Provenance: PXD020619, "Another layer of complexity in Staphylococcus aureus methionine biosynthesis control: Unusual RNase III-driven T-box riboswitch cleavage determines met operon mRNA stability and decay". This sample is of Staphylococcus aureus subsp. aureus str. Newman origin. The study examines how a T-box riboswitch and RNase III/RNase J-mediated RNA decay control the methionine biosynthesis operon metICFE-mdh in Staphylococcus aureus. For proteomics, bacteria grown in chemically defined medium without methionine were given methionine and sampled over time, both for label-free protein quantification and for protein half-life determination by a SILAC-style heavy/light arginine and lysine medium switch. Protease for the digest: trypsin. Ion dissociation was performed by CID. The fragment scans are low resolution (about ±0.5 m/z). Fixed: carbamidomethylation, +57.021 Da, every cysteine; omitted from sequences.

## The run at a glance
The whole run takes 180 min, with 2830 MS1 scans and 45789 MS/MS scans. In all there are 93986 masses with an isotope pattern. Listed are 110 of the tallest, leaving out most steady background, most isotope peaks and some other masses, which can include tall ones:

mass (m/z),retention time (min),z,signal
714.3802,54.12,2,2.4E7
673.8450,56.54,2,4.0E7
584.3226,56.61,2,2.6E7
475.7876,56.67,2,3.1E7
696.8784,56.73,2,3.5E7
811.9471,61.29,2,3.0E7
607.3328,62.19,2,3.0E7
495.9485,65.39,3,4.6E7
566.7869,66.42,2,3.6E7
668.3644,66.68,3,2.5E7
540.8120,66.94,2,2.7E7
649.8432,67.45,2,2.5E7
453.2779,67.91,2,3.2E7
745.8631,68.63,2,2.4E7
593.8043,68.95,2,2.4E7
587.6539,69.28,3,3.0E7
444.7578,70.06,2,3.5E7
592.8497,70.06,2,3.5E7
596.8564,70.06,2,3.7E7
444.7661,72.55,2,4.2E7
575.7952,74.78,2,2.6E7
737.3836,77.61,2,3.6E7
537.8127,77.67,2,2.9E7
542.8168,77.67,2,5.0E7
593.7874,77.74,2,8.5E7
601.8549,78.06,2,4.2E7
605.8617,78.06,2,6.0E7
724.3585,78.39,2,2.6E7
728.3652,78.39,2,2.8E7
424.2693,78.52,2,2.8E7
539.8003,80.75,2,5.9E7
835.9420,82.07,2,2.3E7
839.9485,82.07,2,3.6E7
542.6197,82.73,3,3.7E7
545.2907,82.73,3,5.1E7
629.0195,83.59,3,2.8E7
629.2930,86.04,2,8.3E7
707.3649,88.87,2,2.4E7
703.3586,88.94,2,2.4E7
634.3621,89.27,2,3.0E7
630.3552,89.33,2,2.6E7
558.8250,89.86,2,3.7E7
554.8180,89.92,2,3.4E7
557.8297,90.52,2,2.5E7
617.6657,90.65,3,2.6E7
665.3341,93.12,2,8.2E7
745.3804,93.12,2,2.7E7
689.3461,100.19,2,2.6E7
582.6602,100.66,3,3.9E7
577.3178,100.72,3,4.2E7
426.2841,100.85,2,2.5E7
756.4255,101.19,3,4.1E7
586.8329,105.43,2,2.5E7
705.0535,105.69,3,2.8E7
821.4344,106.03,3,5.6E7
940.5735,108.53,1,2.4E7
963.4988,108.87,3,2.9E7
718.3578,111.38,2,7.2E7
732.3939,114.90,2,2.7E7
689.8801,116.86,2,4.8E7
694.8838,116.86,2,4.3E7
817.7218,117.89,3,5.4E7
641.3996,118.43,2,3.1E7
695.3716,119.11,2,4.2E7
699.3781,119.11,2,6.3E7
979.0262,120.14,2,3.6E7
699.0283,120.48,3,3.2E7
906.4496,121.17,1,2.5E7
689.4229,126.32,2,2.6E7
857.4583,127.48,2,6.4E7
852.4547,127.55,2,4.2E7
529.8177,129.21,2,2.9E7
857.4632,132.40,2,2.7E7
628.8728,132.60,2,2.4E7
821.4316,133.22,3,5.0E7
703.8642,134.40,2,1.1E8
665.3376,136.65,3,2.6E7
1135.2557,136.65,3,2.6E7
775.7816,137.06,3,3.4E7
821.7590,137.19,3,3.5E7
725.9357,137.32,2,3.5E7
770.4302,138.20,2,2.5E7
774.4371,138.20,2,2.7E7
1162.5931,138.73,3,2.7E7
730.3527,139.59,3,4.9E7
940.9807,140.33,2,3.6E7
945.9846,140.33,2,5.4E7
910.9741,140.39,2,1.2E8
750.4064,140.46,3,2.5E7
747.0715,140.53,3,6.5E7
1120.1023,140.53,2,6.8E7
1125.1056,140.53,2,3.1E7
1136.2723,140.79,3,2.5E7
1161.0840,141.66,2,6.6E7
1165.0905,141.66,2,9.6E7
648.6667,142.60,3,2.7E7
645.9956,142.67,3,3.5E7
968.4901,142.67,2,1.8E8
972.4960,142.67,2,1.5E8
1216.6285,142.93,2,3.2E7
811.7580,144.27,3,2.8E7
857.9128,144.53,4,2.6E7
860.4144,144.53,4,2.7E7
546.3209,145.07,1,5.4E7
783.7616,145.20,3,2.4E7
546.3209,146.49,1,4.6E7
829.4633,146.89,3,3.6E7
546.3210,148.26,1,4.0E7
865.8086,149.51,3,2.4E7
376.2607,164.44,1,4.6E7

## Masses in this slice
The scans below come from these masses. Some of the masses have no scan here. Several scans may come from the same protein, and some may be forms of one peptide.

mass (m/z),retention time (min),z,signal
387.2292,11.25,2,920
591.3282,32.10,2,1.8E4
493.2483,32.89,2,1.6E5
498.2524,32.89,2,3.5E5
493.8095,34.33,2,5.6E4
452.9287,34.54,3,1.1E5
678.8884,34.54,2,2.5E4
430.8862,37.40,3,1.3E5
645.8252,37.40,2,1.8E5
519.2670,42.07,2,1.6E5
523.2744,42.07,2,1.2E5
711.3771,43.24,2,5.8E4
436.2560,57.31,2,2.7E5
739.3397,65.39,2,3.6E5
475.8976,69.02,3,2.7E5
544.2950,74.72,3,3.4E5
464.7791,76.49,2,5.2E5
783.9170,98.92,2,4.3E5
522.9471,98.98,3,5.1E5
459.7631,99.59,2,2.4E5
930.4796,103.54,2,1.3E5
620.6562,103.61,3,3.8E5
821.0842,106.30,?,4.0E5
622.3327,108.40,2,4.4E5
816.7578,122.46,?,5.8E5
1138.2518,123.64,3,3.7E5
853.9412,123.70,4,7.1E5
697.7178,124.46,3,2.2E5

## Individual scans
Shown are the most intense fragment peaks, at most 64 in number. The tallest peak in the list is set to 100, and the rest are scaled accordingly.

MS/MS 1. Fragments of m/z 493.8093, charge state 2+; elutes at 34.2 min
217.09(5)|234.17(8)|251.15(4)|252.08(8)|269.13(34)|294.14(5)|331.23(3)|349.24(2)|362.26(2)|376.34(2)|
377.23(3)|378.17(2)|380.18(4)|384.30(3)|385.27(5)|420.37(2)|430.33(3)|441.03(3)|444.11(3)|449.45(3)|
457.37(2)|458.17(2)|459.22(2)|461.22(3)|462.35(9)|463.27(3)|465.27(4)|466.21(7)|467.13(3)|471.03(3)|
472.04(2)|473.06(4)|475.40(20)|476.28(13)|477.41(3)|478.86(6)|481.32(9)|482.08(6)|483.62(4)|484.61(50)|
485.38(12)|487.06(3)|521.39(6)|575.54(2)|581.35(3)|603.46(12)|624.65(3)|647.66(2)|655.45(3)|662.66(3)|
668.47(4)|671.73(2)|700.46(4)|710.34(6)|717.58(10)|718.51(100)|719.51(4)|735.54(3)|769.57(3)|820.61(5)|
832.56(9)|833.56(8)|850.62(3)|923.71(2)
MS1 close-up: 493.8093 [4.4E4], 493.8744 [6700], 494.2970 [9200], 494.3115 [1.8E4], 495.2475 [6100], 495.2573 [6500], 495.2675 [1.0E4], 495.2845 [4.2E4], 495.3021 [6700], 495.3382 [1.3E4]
Fragment matches: y2 +NK(+8) 269.13 | y3 +D 384.30 | y7 820.61 | b3 +R(+10)PI 377.23 | b5 +IL 603.46 | b6 +D 718.51 | b7 +N 832.56 | b6-H2O 700.46 | a3 349.24 | a4 462.35 | parent-H2O^2 484.61 | b6+i 719.51
Peptide: R(+10)PIILDNK(+8)
Confidence: 0.99

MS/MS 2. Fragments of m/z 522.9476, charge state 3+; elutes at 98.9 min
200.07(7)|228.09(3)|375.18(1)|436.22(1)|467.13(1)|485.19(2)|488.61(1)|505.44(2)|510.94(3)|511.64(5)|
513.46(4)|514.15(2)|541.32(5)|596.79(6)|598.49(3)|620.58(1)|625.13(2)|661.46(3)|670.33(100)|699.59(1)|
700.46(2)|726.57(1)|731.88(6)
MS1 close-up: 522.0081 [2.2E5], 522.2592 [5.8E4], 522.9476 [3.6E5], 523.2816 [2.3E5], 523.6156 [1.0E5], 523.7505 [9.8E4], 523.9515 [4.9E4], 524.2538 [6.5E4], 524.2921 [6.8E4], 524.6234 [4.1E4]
Fragment matches: y10^2 596.79 | y11^2 +F 670.33 | y12^3 +I 485.19 | b2 +NI 228.09 | y11-H2O^2 661.46 | a2 200.07
Peptide: NIFSEHLTIDEIK(+8)
Confidence: 0.90

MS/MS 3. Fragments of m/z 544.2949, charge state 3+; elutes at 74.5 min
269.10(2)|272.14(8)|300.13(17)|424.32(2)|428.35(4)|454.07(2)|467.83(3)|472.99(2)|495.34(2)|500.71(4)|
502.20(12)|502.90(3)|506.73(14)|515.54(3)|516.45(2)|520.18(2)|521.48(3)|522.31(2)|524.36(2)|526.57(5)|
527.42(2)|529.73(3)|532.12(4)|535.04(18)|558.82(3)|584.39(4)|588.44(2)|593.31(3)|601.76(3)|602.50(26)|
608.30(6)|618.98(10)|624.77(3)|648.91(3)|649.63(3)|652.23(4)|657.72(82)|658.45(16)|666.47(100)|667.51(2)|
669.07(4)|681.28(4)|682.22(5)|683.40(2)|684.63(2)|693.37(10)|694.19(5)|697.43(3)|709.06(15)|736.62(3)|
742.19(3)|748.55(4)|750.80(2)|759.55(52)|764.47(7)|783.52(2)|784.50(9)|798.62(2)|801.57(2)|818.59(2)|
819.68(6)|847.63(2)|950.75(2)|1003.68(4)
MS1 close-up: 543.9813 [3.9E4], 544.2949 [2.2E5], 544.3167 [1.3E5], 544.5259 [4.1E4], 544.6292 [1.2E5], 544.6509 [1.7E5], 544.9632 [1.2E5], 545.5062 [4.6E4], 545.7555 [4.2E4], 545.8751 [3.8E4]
Fragment matches: y9 1003.68 | y9^2 502.20 | y11^2 +SL 602.50 | y12^2 +Q 666.47 | y13^2 +W 759.55 | y13^3 506.73 | b2 +IW 300.13 | b3 +Q 428.35 | y12-H2O^2 657.72 | a2 272.14
Peptide: IWQSLPHEGDTIVK(+8)
Confidence: 0.99

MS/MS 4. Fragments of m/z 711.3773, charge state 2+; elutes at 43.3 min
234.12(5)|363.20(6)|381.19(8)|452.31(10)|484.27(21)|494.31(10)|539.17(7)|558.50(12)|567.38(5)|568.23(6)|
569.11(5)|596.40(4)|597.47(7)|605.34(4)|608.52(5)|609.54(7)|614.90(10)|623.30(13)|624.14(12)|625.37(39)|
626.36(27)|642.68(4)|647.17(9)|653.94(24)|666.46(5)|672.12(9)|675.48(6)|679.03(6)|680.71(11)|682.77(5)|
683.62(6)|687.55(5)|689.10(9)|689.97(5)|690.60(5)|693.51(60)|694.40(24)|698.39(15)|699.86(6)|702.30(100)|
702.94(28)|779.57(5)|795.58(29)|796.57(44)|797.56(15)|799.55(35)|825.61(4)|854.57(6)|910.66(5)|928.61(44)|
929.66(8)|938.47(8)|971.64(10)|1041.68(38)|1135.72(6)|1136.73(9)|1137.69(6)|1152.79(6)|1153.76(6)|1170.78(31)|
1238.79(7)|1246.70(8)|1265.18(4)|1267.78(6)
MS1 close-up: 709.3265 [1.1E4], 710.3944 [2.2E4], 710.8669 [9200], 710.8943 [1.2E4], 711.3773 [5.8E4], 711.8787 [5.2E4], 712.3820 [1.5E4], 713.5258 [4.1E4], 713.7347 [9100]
Fragment matches: y4 484.27 | y5 +L 597.47 | y6 +T 698.39 | y7 +T 799.55 | y8 +E 928.61 | y9 +I 1041.68 | y10 +E 1170.78 | y11^2 +K(+8) 653.94 | b3 +DK(+8)E 381.19 | b4 +I 494.31 | b5 +E 623.30 | b7 +TT 825.61 | b8 +L 938.47 | b11 +SQN 1267.78 | y10-H2O 1152.79 | b2-H2O 234.12 | b3-H2O 363.20 | b5-H2O 605.34 | b10-H2O 1135.72 | b10-NH3 1136.73 | parent-H2O^2 702.30 | y8+i 929.66 | b10-NH3+i 1137.69
Peptide: DK(+8)EIETTLSQNK(+8)
Confidence: 0.99

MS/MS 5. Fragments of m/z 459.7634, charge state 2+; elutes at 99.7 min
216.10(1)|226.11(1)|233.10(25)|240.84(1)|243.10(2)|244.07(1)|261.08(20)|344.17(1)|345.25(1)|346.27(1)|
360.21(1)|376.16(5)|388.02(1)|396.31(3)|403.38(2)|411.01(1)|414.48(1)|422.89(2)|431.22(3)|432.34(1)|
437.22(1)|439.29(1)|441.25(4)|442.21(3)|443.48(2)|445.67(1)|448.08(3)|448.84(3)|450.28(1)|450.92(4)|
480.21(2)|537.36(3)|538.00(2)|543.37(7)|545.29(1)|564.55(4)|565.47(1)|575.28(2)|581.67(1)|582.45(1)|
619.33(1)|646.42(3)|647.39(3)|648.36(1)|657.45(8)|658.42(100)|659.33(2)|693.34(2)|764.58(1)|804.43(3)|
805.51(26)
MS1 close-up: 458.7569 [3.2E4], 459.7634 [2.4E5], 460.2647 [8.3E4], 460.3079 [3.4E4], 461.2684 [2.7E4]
Fragment matches: y4 396.31 | y5 +F 543.37 | y6 +D 658.42 | y7 +F 805.51 | b2 +IF 261.08 | b3 +D 376.16 | b2-H2O 243.10 | a2 233.10 | parent-H2O^2 450.92 | y6+i 659.33
Peptide: IFDFGIAK(+8)
Confidence: 0.99

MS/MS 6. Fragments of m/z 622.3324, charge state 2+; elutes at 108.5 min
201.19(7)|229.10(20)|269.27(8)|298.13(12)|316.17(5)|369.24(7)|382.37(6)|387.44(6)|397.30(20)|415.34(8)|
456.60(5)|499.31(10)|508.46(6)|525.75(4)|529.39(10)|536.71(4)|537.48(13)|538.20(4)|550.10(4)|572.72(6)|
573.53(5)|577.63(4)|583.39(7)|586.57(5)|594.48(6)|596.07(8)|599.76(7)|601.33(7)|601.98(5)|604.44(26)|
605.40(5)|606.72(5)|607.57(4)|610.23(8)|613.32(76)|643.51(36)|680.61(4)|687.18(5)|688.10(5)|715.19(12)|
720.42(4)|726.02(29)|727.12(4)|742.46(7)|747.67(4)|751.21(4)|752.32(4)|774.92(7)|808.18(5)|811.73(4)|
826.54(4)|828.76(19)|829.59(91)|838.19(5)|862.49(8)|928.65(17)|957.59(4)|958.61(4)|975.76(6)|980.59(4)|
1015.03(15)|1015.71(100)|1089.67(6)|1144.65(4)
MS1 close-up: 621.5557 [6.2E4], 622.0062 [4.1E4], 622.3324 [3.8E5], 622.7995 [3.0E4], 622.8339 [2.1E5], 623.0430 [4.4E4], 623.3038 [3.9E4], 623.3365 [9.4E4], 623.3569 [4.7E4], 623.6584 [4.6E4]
Fragment matches: y2 +NK(+8) 269.27 | y3 +I 382.37 | y4 +F 529.39 | y5 +N 643.51 | y6 +W 829.59 | y7 +V 928.65 | y8 +S 1015.71 | y8^2 508.46 | y9 +E 1144.65 | b2 +VE 229.10 | b3 +S 316.17 | b4 +V 415.34 | b5 +W 601.33 | b6 +N 715.19 | b7 +F 862.49 | b8 +I 975.76 | b9 +N 1089.67 | y8-H2O^2 499.31 | b3-H2O 298.13 | b4-H2O 397.30 | b5-H2O 583.39 | b8-H2O 957.59 | a2 201.19 | a4 387.44 | parent-H2O^2 613.32
Peptide: VESVWNFINK(+8)
Confidence: 0.99

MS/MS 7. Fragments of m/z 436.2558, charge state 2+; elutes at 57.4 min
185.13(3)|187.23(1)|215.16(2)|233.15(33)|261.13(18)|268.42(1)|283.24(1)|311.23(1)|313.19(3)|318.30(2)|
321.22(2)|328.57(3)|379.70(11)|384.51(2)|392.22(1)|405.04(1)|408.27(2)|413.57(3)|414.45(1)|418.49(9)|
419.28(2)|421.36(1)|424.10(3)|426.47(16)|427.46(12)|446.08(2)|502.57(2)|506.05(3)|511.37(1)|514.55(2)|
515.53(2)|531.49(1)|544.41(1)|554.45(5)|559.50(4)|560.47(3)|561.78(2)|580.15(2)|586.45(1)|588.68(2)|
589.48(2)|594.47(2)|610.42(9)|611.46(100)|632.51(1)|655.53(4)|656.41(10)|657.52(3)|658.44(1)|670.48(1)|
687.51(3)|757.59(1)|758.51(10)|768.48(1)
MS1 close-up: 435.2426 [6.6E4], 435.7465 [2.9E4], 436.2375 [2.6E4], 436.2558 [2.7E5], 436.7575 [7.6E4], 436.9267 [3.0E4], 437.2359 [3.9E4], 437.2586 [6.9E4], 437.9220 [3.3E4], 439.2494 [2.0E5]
Fragment matches: y1 +R(+10) 185.13 | y2 +Q 313.19 | y3 +L 426.47 | y4 +Q 554.45 | y5 +G 611.46 | y6 +F 758.51 | y6^2 379.70 | b2 +LF 261.13 | b5 +GQL 559.50 | b6 +Q 687.51 | a2 233.15
Peptide: LFGQLQR(+10)
Confidence: 0.99

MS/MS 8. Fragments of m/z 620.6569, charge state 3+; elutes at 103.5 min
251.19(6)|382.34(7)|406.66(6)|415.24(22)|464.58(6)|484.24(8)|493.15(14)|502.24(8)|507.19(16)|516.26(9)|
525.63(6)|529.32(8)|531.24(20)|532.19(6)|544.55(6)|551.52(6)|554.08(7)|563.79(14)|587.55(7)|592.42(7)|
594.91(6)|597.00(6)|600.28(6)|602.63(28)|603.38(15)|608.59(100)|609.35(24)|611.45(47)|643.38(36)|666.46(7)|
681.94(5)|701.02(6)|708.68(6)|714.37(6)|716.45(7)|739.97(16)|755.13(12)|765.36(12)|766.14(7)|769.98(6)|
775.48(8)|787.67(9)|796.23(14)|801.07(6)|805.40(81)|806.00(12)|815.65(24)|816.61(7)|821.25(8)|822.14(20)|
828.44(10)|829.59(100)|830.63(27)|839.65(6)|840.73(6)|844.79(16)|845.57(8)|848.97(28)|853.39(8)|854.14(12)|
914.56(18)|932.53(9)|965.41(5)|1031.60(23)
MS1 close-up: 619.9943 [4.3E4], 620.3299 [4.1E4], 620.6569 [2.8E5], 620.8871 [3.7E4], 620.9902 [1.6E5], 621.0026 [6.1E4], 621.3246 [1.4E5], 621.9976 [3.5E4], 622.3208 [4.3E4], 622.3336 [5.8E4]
Relative to scan 6, this peptide measures about 616.30 Da heavier. Shared peaks include scan 6's y3, y4, y5 and y6. Shifted by that mass: that scan's b3 to 932.53 (b8 here), b4 to 1031.60 (b9 here).
Fragment matches: y3 +INK(+8) 382.34 | y4 +F 529.32 | y5 +N 643.38 | y6 +W 829.59 | y12^2 755.13 | y13^2 +T 805.40 | y14^2 +S 848.97 | b6 716.45 | b8 +ES 932.53 | b9 +V 1031.60 | b9^2 516.26 | b11^2 +WN 666.46 | b12^2 +F 739.97 | b14^2 +IN 853.39 | b8-H2O 914.56 | b13-H2O^2 787.67 | y6+i 830.63
Peptide: YSTEK(+8)VESVWNFINK(+8)
Confidence: 0.99

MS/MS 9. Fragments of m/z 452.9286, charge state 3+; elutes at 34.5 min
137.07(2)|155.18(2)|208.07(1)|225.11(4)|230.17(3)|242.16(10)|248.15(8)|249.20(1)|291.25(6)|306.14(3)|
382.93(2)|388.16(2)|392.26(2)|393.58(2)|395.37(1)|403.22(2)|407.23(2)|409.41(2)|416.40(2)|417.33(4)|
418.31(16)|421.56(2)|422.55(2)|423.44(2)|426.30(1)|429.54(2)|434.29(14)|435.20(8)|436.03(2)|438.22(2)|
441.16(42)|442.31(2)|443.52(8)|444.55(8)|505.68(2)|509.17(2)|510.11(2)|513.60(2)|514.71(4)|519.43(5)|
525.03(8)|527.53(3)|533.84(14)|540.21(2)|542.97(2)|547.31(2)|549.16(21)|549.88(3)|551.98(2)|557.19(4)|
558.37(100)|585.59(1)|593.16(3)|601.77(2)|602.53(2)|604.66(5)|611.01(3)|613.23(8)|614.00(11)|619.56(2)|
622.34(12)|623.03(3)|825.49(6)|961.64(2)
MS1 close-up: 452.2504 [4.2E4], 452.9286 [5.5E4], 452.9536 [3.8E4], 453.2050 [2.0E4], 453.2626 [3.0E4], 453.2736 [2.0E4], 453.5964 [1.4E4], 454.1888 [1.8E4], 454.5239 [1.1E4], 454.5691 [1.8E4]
Fragment matches: y2 +K(+8)K(+8) 291.25 | y8^2 514.71 | y9^2 +S 558.37 | y10^2 +Q 622.34 | b2 +LQ 242.16 | b9^2 533.84 | b10^2 +K(+8) 601.77 | y3-H2O 388.16 | y9-H2O^2 549.16 | y10-H2O^2 613.23 | b2-NH3 225.11 | b4-NH3 or y7-H2O^2 441.16
Peptide: LQSELDR(+10)VDK(+8)K(+8)
Confidence: 0.99

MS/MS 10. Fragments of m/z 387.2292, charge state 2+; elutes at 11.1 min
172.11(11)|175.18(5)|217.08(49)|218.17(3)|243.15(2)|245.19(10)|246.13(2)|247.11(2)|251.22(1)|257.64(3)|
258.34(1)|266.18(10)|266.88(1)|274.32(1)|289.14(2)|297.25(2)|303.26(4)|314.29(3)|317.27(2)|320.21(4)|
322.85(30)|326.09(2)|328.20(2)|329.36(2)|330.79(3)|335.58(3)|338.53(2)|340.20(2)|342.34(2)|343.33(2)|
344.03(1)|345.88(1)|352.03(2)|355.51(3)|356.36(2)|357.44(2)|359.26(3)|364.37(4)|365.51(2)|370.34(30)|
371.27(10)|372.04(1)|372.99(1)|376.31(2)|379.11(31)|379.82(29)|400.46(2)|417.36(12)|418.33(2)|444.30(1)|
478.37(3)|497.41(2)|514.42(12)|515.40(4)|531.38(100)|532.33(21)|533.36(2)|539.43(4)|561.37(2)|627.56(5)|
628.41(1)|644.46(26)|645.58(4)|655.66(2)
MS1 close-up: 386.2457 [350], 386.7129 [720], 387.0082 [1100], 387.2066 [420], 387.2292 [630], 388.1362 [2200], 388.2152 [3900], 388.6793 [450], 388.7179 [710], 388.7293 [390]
Fragment matches: no assignments
Peptide: no confident match

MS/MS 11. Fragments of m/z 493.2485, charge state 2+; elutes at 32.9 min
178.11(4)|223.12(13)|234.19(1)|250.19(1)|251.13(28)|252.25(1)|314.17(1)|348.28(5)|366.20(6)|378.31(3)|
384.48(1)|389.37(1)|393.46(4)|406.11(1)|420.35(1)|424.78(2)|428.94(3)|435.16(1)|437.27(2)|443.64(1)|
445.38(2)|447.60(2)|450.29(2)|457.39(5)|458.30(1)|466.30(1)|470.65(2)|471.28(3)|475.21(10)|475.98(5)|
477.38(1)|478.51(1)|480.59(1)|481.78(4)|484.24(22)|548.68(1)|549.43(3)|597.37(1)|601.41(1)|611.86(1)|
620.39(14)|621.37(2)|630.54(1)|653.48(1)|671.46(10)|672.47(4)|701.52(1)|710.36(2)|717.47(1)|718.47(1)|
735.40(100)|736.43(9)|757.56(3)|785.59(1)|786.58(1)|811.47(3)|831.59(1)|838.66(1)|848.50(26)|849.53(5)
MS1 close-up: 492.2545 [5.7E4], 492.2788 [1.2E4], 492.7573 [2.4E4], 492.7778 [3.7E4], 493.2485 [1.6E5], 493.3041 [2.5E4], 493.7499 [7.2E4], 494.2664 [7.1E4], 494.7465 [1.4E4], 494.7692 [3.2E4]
Fragment matches: y4 549.43 | y5 +A 620.39 | y6 +D 735.40 | y7 +L 848.50 | b2 +HL 251.13 | b3 +D 366.20 | b6 +ACI 710.36 | b7 +T 811.47 | b3-H2O 348.28 | a2 223.12 | parent-H2O^2 484.24 | y5+i 621.37 | y6+i 736.43 | y7+i 849.53
Peptide: HLDACITR
Confidence: 0.99

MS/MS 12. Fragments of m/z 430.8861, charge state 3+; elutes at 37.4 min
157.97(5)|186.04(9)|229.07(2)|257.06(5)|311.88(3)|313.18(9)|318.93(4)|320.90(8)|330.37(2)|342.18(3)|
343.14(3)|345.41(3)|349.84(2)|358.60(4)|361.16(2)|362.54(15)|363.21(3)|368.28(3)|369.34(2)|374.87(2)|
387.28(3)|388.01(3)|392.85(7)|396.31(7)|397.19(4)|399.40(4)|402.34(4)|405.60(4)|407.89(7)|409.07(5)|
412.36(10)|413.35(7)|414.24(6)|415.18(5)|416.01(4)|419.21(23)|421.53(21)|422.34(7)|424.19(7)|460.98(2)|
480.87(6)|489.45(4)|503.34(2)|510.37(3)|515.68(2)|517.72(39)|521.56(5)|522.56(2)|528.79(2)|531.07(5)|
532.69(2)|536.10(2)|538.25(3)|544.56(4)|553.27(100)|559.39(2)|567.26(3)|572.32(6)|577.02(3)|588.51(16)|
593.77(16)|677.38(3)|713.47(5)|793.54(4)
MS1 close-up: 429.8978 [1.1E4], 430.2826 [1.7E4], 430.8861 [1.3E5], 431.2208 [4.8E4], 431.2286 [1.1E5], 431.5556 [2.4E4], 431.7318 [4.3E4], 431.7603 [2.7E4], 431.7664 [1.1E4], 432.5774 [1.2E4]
Fragment matches: y2 +QR(+10) 313.18 | y9^2 517.72 | y10^2 +A 553.27 | y11^2 +A 588.51 | b2 +NA 186.04 | b3 +A 257.06
Peptide: NAAGEIIHGDQR(+10)
Confidence: 0.99

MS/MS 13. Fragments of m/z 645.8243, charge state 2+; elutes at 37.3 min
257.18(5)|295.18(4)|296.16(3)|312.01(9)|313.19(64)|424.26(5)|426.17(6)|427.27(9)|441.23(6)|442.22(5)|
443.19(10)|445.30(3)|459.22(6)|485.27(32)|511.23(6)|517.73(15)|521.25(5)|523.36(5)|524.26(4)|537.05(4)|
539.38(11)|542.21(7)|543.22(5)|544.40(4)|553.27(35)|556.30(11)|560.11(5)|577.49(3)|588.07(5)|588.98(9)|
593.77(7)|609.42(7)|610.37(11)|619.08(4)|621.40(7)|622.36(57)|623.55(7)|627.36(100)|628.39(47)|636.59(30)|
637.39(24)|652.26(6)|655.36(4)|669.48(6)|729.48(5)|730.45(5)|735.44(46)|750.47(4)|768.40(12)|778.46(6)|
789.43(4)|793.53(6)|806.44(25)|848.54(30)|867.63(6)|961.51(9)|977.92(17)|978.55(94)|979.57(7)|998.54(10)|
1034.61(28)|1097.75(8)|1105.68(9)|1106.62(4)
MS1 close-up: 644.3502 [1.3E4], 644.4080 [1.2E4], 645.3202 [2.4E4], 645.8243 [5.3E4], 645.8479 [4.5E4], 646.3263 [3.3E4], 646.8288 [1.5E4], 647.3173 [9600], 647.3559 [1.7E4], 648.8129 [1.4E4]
The same neutral mass as scan 12, at another charge and at about the same time. Shared peaks include scan 12's b3, y2, y9^2, y10^2 and y11^2.
Fragment matches: y2 +QR(+10) 313.19 | y4 +GD 485.27 | y5 +H 622.36 | y6 +I 735.44 | y7 +I 848.54 | y9 +GE 1034.61 | y9^2 517.73 | y10 +A 1105.68 | y10^2 553.27 | y11^2 +A 588.98 | b3 +NAA 257.18 | b5 +GE 443.19 | b6 +I 556.30 | b7 +I 669.48 | b8 +H 806.44 | b10 +GD 978.55 | b11 +Q 1106.62 | y2-H2O 295.18 | b5-NH3 426.17 | b6-NH3 539.38 | b8-NH3 789.43 | b10-NH3 961.51 | a8 778.46 | parent-H2O^2 636.59 | y5+i 623.55 | b10+i 979.57
Peptide: NAAGEIIHGDQR(+10)
Confidence: 0.99

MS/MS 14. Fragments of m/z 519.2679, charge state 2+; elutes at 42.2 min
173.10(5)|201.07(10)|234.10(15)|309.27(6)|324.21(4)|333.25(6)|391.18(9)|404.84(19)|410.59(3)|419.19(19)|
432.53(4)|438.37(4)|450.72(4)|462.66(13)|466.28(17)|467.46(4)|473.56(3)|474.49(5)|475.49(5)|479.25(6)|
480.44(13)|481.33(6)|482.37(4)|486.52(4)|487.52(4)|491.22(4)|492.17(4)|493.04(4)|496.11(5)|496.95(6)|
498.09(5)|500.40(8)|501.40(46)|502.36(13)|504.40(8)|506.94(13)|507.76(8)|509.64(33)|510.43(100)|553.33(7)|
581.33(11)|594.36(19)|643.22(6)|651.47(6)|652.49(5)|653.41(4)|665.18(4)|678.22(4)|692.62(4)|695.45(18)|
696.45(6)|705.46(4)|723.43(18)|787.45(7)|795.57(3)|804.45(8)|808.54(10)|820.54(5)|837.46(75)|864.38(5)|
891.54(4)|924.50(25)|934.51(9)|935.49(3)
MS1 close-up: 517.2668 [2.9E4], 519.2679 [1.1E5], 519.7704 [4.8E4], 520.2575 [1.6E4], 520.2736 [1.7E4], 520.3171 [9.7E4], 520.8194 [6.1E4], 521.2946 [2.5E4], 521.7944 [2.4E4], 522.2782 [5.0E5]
Fragment matches: y2 +SK 234.10 | y3 +V 333.25 | y4 +F 480.44 | y5 +N 594.36 | y6 +E 723.43 | y7 +N 837.46 | y7^2 419.19 | y8 +S 924.50 | y8^2 462.66 | b2 +LS 201.07 | b7 804.45 | b8 +S 891.54 | b7-NH3 787.45 | a2 173.10 | parent-H2O^2 510.43
Peptide: LSNENFVSK
Confidence: 0.99

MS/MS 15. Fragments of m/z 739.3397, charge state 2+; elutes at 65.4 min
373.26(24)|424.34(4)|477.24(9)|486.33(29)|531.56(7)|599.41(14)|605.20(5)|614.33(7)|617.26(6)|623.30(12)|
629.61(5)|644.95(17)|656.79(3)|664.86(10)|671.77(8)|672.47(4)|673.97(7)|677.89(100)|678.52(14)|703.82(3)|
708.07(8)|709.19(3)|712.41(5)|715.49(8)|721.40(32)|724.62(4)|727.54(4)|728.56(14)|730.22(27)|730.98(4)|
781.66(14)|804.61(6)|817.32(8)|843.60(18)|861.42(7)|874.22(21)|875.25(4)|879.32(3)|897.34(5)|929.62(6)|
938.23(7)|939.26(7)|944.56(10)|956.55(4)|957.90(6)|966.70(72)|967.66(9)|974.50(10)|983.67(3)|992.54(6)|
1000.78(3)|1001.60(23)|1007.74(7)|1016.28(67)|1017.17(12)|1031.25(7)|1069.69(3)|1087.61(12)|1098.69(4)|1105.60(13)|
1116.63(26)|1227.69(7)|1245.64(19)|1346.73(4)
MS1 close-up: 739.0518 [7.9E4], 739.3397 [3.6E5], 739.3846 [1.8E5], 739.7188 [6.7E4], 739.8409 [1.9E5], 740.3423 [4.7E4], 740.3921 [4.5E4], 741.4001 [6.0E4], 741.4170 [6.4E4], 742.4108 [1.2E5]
Fragment matches: y3 +STR(+10) 373.26 | y4 +I 486.33 | y5 +I 599.41 | y6 +E 728.56 | y7 +D 843.60 | y8 +T 944.56 | y9 +G 1001.60 | y10 +D 1116.63 | y11 +E 1245.64 | y11^2 623.30 | y12 +T 1346.73 | y12^2 673.97 | b4 477.24 | b8 879.32 | b9 +I 992.54 | b10 +I 1105.60 | y9-H2O 983.67 | y10-H2O 1098.69 | y11-H2O 1227.69 | y12-H2O^2 664.86 | b6-H2O 617.26 | b8-H2O 861.42 | b9-H2O 974.50 | b10-H2O 1087.61 | parent-H2O^2 730.22
Peptide: MTEDGTDEIISTR(+10)
Confidence: 0.99

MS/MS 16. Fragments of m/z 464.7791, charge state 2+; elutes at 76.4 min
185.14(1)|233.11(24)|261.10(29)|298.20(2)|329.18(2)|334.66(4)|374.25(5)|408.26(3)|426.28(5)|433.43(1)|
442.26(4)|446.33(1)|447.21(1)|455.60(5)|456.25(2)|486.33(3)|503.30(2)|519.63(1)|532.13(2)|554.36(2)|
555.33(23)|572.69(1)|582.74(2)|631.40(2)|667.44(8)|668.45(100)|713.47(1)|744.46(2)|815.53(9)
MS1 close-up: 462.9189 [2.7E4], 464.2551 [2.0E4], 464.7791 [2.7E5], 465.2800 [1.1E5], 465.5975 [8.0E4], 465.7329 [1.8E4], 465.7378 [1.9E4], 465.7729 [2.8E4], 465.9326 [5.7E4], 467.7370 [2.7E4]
Fragment matches: y1 +R(+10) 185.14 | y2 +I 298.20 | y3 +Q 426.28 | y4 +E 555.33 | y5 +I 668.45 | y5^2 334.66 | y6 +F 815.53 | b2 +IF 261.10 | b3 +I 374.25 | b4 +E 503.30 | b5 +Q 631.40 | b6 +I 744.46 | a2 233.11
Peptide: IFIEQIR(+10)
Confidence: 0.99

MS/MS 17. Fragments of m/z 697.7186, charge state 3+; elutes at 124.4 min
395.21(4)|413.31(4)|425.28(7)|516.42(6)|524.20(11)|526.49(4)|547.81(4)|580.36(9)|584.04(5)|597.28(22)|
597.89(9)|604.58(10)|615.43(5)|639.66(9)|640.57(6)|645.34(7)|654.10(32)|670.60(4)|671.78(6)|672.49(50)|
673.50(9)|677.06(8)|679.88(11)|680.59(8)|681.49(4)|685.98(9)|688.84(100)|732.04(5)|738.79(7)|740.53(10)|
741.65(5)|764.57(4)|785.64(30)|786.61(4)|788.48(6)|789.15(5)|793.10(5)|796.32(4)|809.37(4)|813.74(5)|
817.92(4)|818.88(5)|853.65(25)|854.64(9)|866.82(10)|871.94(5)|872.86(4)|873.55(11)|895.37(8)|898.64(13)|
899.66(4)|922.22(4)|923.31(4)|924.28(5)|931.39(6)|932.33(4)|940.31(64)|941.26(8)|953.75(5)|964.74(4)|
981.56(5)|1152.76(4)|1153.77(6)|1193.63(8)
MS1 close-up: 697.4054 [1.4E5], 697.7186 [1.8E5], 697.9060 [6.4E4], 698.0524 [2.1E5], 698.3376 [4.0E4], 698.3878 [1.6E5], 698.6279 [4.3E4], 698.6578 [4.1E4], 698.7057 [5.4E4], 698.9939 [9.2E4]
Fragment matches: y4 516.42 | y5 +V 615.43 | y6 +G 672.49 | y7 +L 785.64 | y8 +L 898.64 | y15^2 866.82 | y16^2 +F 940.31 | b10 1193.63 | b11^2 +L 654.10 | b14^2 +LGV 788.48 | y13-H2O^2 740.53 | b9-H2O^2 or b9-NH3^2 524.20 | b10^2 or y5-H2O 597.28 | y6+i 673.50 | y7+i 786.61 | y8+i 899.66
Peptide: VIFPHVEQNELLGVVDFK(+8)
Confidence: 0.99

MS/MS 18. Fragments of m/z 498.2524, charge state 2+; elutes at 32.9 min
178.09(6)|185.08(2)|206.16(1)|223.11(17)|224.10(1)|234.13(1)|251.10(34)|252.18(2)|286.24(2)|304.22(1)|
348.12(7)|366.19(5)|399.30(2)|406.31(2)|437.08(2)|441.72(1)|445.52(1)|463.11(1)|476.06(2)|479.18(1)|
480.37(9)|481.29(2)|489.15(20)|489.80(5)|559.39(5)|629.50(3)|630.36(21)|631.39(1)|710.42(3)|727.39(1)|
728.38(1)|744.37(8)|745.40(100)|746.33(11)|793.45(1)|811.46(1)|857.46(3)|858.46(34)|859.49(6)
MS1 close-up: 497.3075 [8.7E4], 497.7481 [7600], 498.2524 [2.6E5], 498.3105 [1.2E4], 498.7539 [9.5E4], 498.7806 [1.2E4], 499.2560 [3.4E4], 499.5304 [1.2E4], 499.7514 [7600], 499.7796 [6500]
Against scan 11, the neutral mass is about 10.01 Da heavier. Shared peaks include scan 11's b2, b3 and b6. Shifted by that mass: scan 11's y4 to 559.39, y5 to 630.36, y6 to 745.40, y7 to 858.46.
Fragment matches: y1 +R(+10) 185.08 | y2 +T 286.24 | y3 +I 399.30 | y4 +C 559.39 | y5 +A 630.36 | y6 +D 745.40 | y7 +L 858.46 | b2 +HL 251.10 | b3 +D 366.19 | b6 +ACI 710.42 | b3-H2O 348.12 | a2 223.11 | parent-H2O^2 489.15 | y5+i 631.39 | y6+i 746.33 | y7+i 859.49
Peptide: HLDACITR(+10)
Confidence: 0.99

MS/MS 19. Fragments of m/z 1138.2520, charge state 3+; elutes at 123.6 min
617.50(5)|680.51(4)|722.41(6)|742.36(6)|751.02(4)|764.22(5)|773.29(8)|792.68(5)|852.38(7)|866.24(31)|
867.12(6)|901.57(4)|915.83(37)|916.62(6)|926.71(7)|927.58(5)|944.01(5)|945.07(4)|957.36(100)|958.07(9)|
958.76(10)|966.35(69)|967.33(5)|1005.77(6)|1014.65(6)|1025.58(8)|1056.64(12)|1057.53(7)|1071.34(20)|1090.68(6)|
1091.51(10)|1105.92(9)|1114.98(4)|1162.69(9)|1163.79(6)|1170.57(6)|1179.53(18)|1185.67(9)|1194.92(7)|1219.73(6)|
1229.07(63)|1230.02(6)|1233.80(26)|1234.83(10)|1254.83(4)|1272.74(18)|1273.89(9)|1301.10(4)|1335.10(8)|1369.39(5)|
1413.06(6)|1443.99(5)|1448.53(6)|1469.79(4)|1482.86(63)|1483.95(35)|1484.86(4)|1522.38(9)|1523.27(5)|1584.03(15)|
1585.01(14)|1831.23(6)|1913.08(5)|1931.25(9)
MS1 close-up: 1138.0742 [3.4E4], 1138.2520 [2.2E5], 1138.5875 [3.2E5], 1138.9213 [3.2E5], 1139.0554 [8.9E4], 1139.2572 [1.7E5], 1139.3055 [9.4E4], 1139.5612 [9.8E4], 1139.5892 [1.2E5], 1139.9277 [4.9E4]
Fragment matches: y9 1056.64 | y10 +E 1185.67 | y11 +S 1272.74 | y13 +PL 1482.86 | y14 +T 1584.03 | y20^2 1090.68 | y22^2 +HA 1194.92 | y25^2 +HIV 1369.39 | y26^2 +S 1413.06 | b10 1025.58 | b11 +H 1162.69 | b12 +A 1233.80 | b14 +PL 1443.99 | b14^2 722.41 | b17^2 +TGE 866.24 | b18^2 +V 915.83 | b19 +T 1931.25 | b19^2 966.35 | b20^2 +P 1014.65 | b21^2 +L 1071.34 | b23^2 +SE 1179.53 | b24^2 +V 1229.07 | b28^2 1448.53 | b19-H2O 1913.08 | b20-H2O^2 1005.77 | b22-H2O^2 1105.92 | b24-H2O^2 1219.73 | b19-H2O^2 or y8 957.36 | y9+i 1057.53 | b11+i 1163.79 | b12+i 1234.83 | y11+i 1273.89 | y13+i 1483.95 | y14+i 1585.01
Peptide: SATSELSHIVHAPLTGEVTPLSEVPDQVFSEK(+8)
Confidence: 0.99

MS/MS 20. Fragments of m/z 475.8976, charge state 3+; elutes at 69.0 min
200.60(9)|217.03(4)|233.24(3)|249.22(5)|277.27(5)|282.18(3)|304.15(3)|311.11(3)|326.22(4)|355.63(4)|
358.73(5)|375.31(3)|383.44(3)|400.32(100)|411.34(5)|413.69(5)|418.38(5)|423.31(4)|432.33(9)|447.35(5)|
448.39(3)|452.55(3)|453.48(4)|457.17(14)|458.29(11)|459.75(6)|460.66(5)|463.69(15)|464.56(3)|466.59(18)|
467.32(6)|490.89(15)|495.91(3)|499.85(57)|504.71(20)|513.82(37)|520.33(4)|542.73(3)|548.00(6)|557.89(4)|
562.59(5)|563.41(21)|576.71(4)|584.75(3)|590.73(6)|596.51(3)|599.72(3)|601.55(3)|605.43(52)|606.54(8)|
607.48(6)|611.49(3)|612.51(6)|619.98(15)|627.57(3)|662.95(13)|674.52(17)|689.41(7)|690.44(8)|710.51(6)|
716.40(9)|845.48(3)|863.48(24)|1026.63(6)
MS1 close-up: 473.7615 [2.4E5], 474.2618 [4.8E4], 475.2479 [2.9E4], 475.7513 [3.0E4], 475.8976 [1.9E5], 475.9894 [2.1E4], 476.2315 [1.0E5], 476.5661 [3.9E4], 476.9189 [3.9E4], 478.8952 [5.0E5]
Fragment matches: y3 +PQR 400.32 | y3^2 200.60 | y4 +Y 563.41 | y5 +F 710.51 | y8^2 +RID 548.00 | y9^2 +D 605.43 | y10^2 +D 662.95 | b6 716.40 | b6^2 358.73 | b7 +F 863.48 | b7^2 432.33 | b8 +Y 1026.63 | b8^2 513.82 | b7-H2O 845.48 | a3 304.15
Peptide: TDDRIDFYPQR
Confidence: 0.99

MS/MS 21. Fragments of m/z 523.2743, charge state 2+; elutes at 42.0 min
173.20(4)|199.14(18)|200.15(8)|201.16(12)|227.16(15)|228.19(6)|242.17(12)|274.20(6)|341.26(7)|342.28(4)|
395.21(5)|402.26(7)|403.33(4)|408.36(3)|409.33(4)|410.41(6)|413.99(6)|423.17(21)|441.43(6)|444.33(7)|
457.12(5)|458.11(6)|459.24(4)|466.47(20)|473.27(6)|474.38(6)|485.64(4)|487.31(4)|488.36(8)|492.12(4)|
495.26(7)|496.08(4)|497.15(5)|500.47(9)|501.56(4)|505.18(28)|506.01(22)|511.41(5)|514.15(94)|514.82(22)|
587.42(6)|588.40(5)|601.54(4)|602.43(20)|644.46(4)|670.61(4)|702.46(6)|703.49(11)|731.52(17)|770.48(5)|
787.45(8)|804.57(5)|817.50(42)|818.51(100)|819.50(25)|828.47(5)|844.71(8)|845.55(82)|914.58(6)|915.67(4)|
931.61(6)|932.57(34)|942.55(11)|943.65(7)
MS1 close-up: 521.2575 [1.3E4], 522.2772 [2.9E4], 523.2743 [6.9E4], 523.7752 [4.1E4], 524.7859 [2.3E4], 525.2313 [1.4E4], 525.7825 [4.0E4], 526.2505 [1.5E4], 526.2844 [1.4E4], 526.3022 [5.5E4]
Relative to scan 14, the neutral mass is about 8.01 Da heavier. Shared peaks include that scan's b2 and b7. Moved by the same mass: that scan's y2 to 242.17, y3 to 341.26, y4 to 488.36, y5 to 602.43, y6 to 731.52.
Fragment matches: y2 +SK(+8) 242.17 | y3 +V 341.26 | y4 +F 488.36 | y5 +N 602.43 | y6 +E 731.52 | y7 +N 845.55 | y7^2 423.17 | y8 +S 932.57 | b2 +LS 201.16 | b4 +NE 444.33 | b7 +NFV 804.57 | y7-NH3 828.47 | y8-H2O 914.58 | b7-NH3 787.45 | a2 173.20 | parent-H2O^2 514.15 | y8-H2O+i 915.67
Peptide: LSNENFVSK(+8)
Confidence: 0.99

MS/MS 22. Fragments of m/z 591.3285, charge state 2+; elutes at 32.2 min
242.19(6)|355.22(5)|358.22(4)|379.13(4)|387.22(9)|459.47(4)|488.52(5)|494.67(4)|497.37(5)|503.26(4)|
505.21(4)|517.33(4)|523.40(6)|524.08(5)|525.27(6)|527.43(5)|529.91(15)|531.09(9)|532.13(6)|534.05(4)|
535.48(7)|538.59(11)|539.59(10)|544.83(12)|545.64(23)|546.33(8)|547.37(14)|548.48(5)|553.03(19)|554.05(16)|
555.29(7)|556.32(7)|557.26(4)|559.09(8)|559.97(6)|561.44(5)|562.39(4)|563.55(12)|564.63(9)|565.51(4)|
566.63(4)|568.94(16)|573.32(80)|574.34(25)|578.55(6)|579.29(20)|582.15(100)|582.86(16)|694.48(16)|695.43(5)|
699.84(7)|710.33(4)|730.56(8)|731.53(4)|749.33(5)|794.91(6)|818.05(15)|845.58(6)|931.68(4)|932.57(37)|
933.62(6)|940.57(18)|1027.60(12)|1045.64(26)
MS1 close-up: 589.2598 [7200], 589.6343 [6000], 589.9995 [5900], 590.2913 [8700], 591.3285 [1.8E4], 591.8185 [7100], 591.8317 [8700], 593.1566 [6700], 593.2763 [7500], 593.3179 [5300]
Against scan 21, this peptide measures about 136.11 Da heavier. Shared peaks include that scan's y2, y4, y7 and y8. Moved by the same mass: scan 21's b7 to 940.57 (b8 here).
Fragment matches: y2 +SK(+8) 242.19 | y4 +FV 488.52 | y7 +NEN 845.58 | y8 +S 932.57 | y9 +L 1045.64 | y9^2 523.40 | b6 694.48 | b8 +FV 940.57 | b9 +S 1027.60 | parent-H2O^2 582.15 | b6+i 695.43 | y8+i 933.62
Peptide: K(+8)LSNENFVSK(+8)
Confidence: 0.99

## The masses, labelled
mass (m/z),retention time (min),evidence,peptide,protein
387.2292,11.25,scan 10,no label,-
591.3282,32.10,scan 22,K(+8)LSNENFVSK(+8),valS
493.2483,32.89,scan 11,HLDACITR,ptsG (or a close relative)
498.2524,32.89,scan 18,HLDACITR(+10),ptsG (or a close relative)
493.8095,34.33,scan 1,R(+10)PIILDNK(+8),spx
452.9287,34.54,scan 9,LQSELDR(+10)VDK(+8)K(+8),valS
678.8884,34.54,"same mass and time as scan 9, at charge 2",LQSELDR(+10)VDK(+8)K(+8),valS
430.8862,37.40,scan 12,NAAGEIIHGDQR(+10),ptsG
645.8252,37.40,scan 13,NAAGEIIHGDQR(+10),ptsG
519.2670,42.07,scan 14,LSNENFVSK,valS
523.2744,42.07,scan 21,LSNENFVSK(+8),valS
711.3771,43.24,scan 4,DK(+8)EIETTLSQNK(+8),valS
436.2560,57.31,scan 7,LFGQLQR(+10),ptsG (or a close relative)
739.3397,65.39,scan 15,MTEDGTDEIISTR(+10),spx
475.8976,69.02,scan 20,TDDRIDFYPQR,valS
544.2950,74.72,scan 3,IWQSLPHEGDTIVK(+8),valS
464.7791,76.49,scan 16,IFIEQIR(+10),ptsG
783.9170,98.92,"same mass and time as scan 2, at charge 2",NIFSEHLTIDEIK(+8),spx
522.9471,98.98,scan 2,NIFSEHLTIDEIK(+8),spx
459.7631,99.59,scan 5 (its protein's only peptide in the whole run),IFDFGIAK(+8),prkC (rests on one peptide)
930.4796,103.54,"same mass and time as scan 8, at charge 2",YSTEK(+8)VESVWNFINK(+8),valS
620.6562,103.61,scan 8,YSTEK(+8)VESVWNFINK(+8),valS
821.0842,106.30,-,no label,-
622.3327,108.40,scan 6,VESVWNFINK(+8),valS
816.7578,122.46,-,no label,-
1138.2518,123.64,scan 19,SATSELSHIVHAPLTGEVTPLSEVPDQVFSEK(+8),ptsG
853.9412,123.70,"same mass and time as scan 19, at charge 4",SATSELSHIVHAPLTGEVTPLSEVPDQVFSEK(+8),ptsG
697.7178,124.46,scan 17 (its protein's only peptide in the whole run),VIFPHVEQNELLGVVDFK(+8),rnc (rests on one peptide)

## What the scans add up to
- Scans 1, 2 and 15: 3 peptides of Global transcriptional regulator Spx (spx, P60378). These scans cover residues 31-43, 48-60 and 92-99 of its 131 residues.
- Scans 3, 4, 6, 8, 9, 14, 20, 21 and 22: 8 peptides of Valine--tRNA ligase (valS, A6QHJ8). These scans cover residues 376-386, 559-573, 691-704, 756-767 and 825-844 of its 876 residues.
- Scans 7, 11, 12, 13, 16, 18 and 19: 5 peptides of PTS system glucose-specific EIICBA component (ptsG, A6QDH3). These scans cover residues 5-11, 245-263, 443-450 and 526-557 of its 681 residues. 2 of the peptides could also come from a close relative.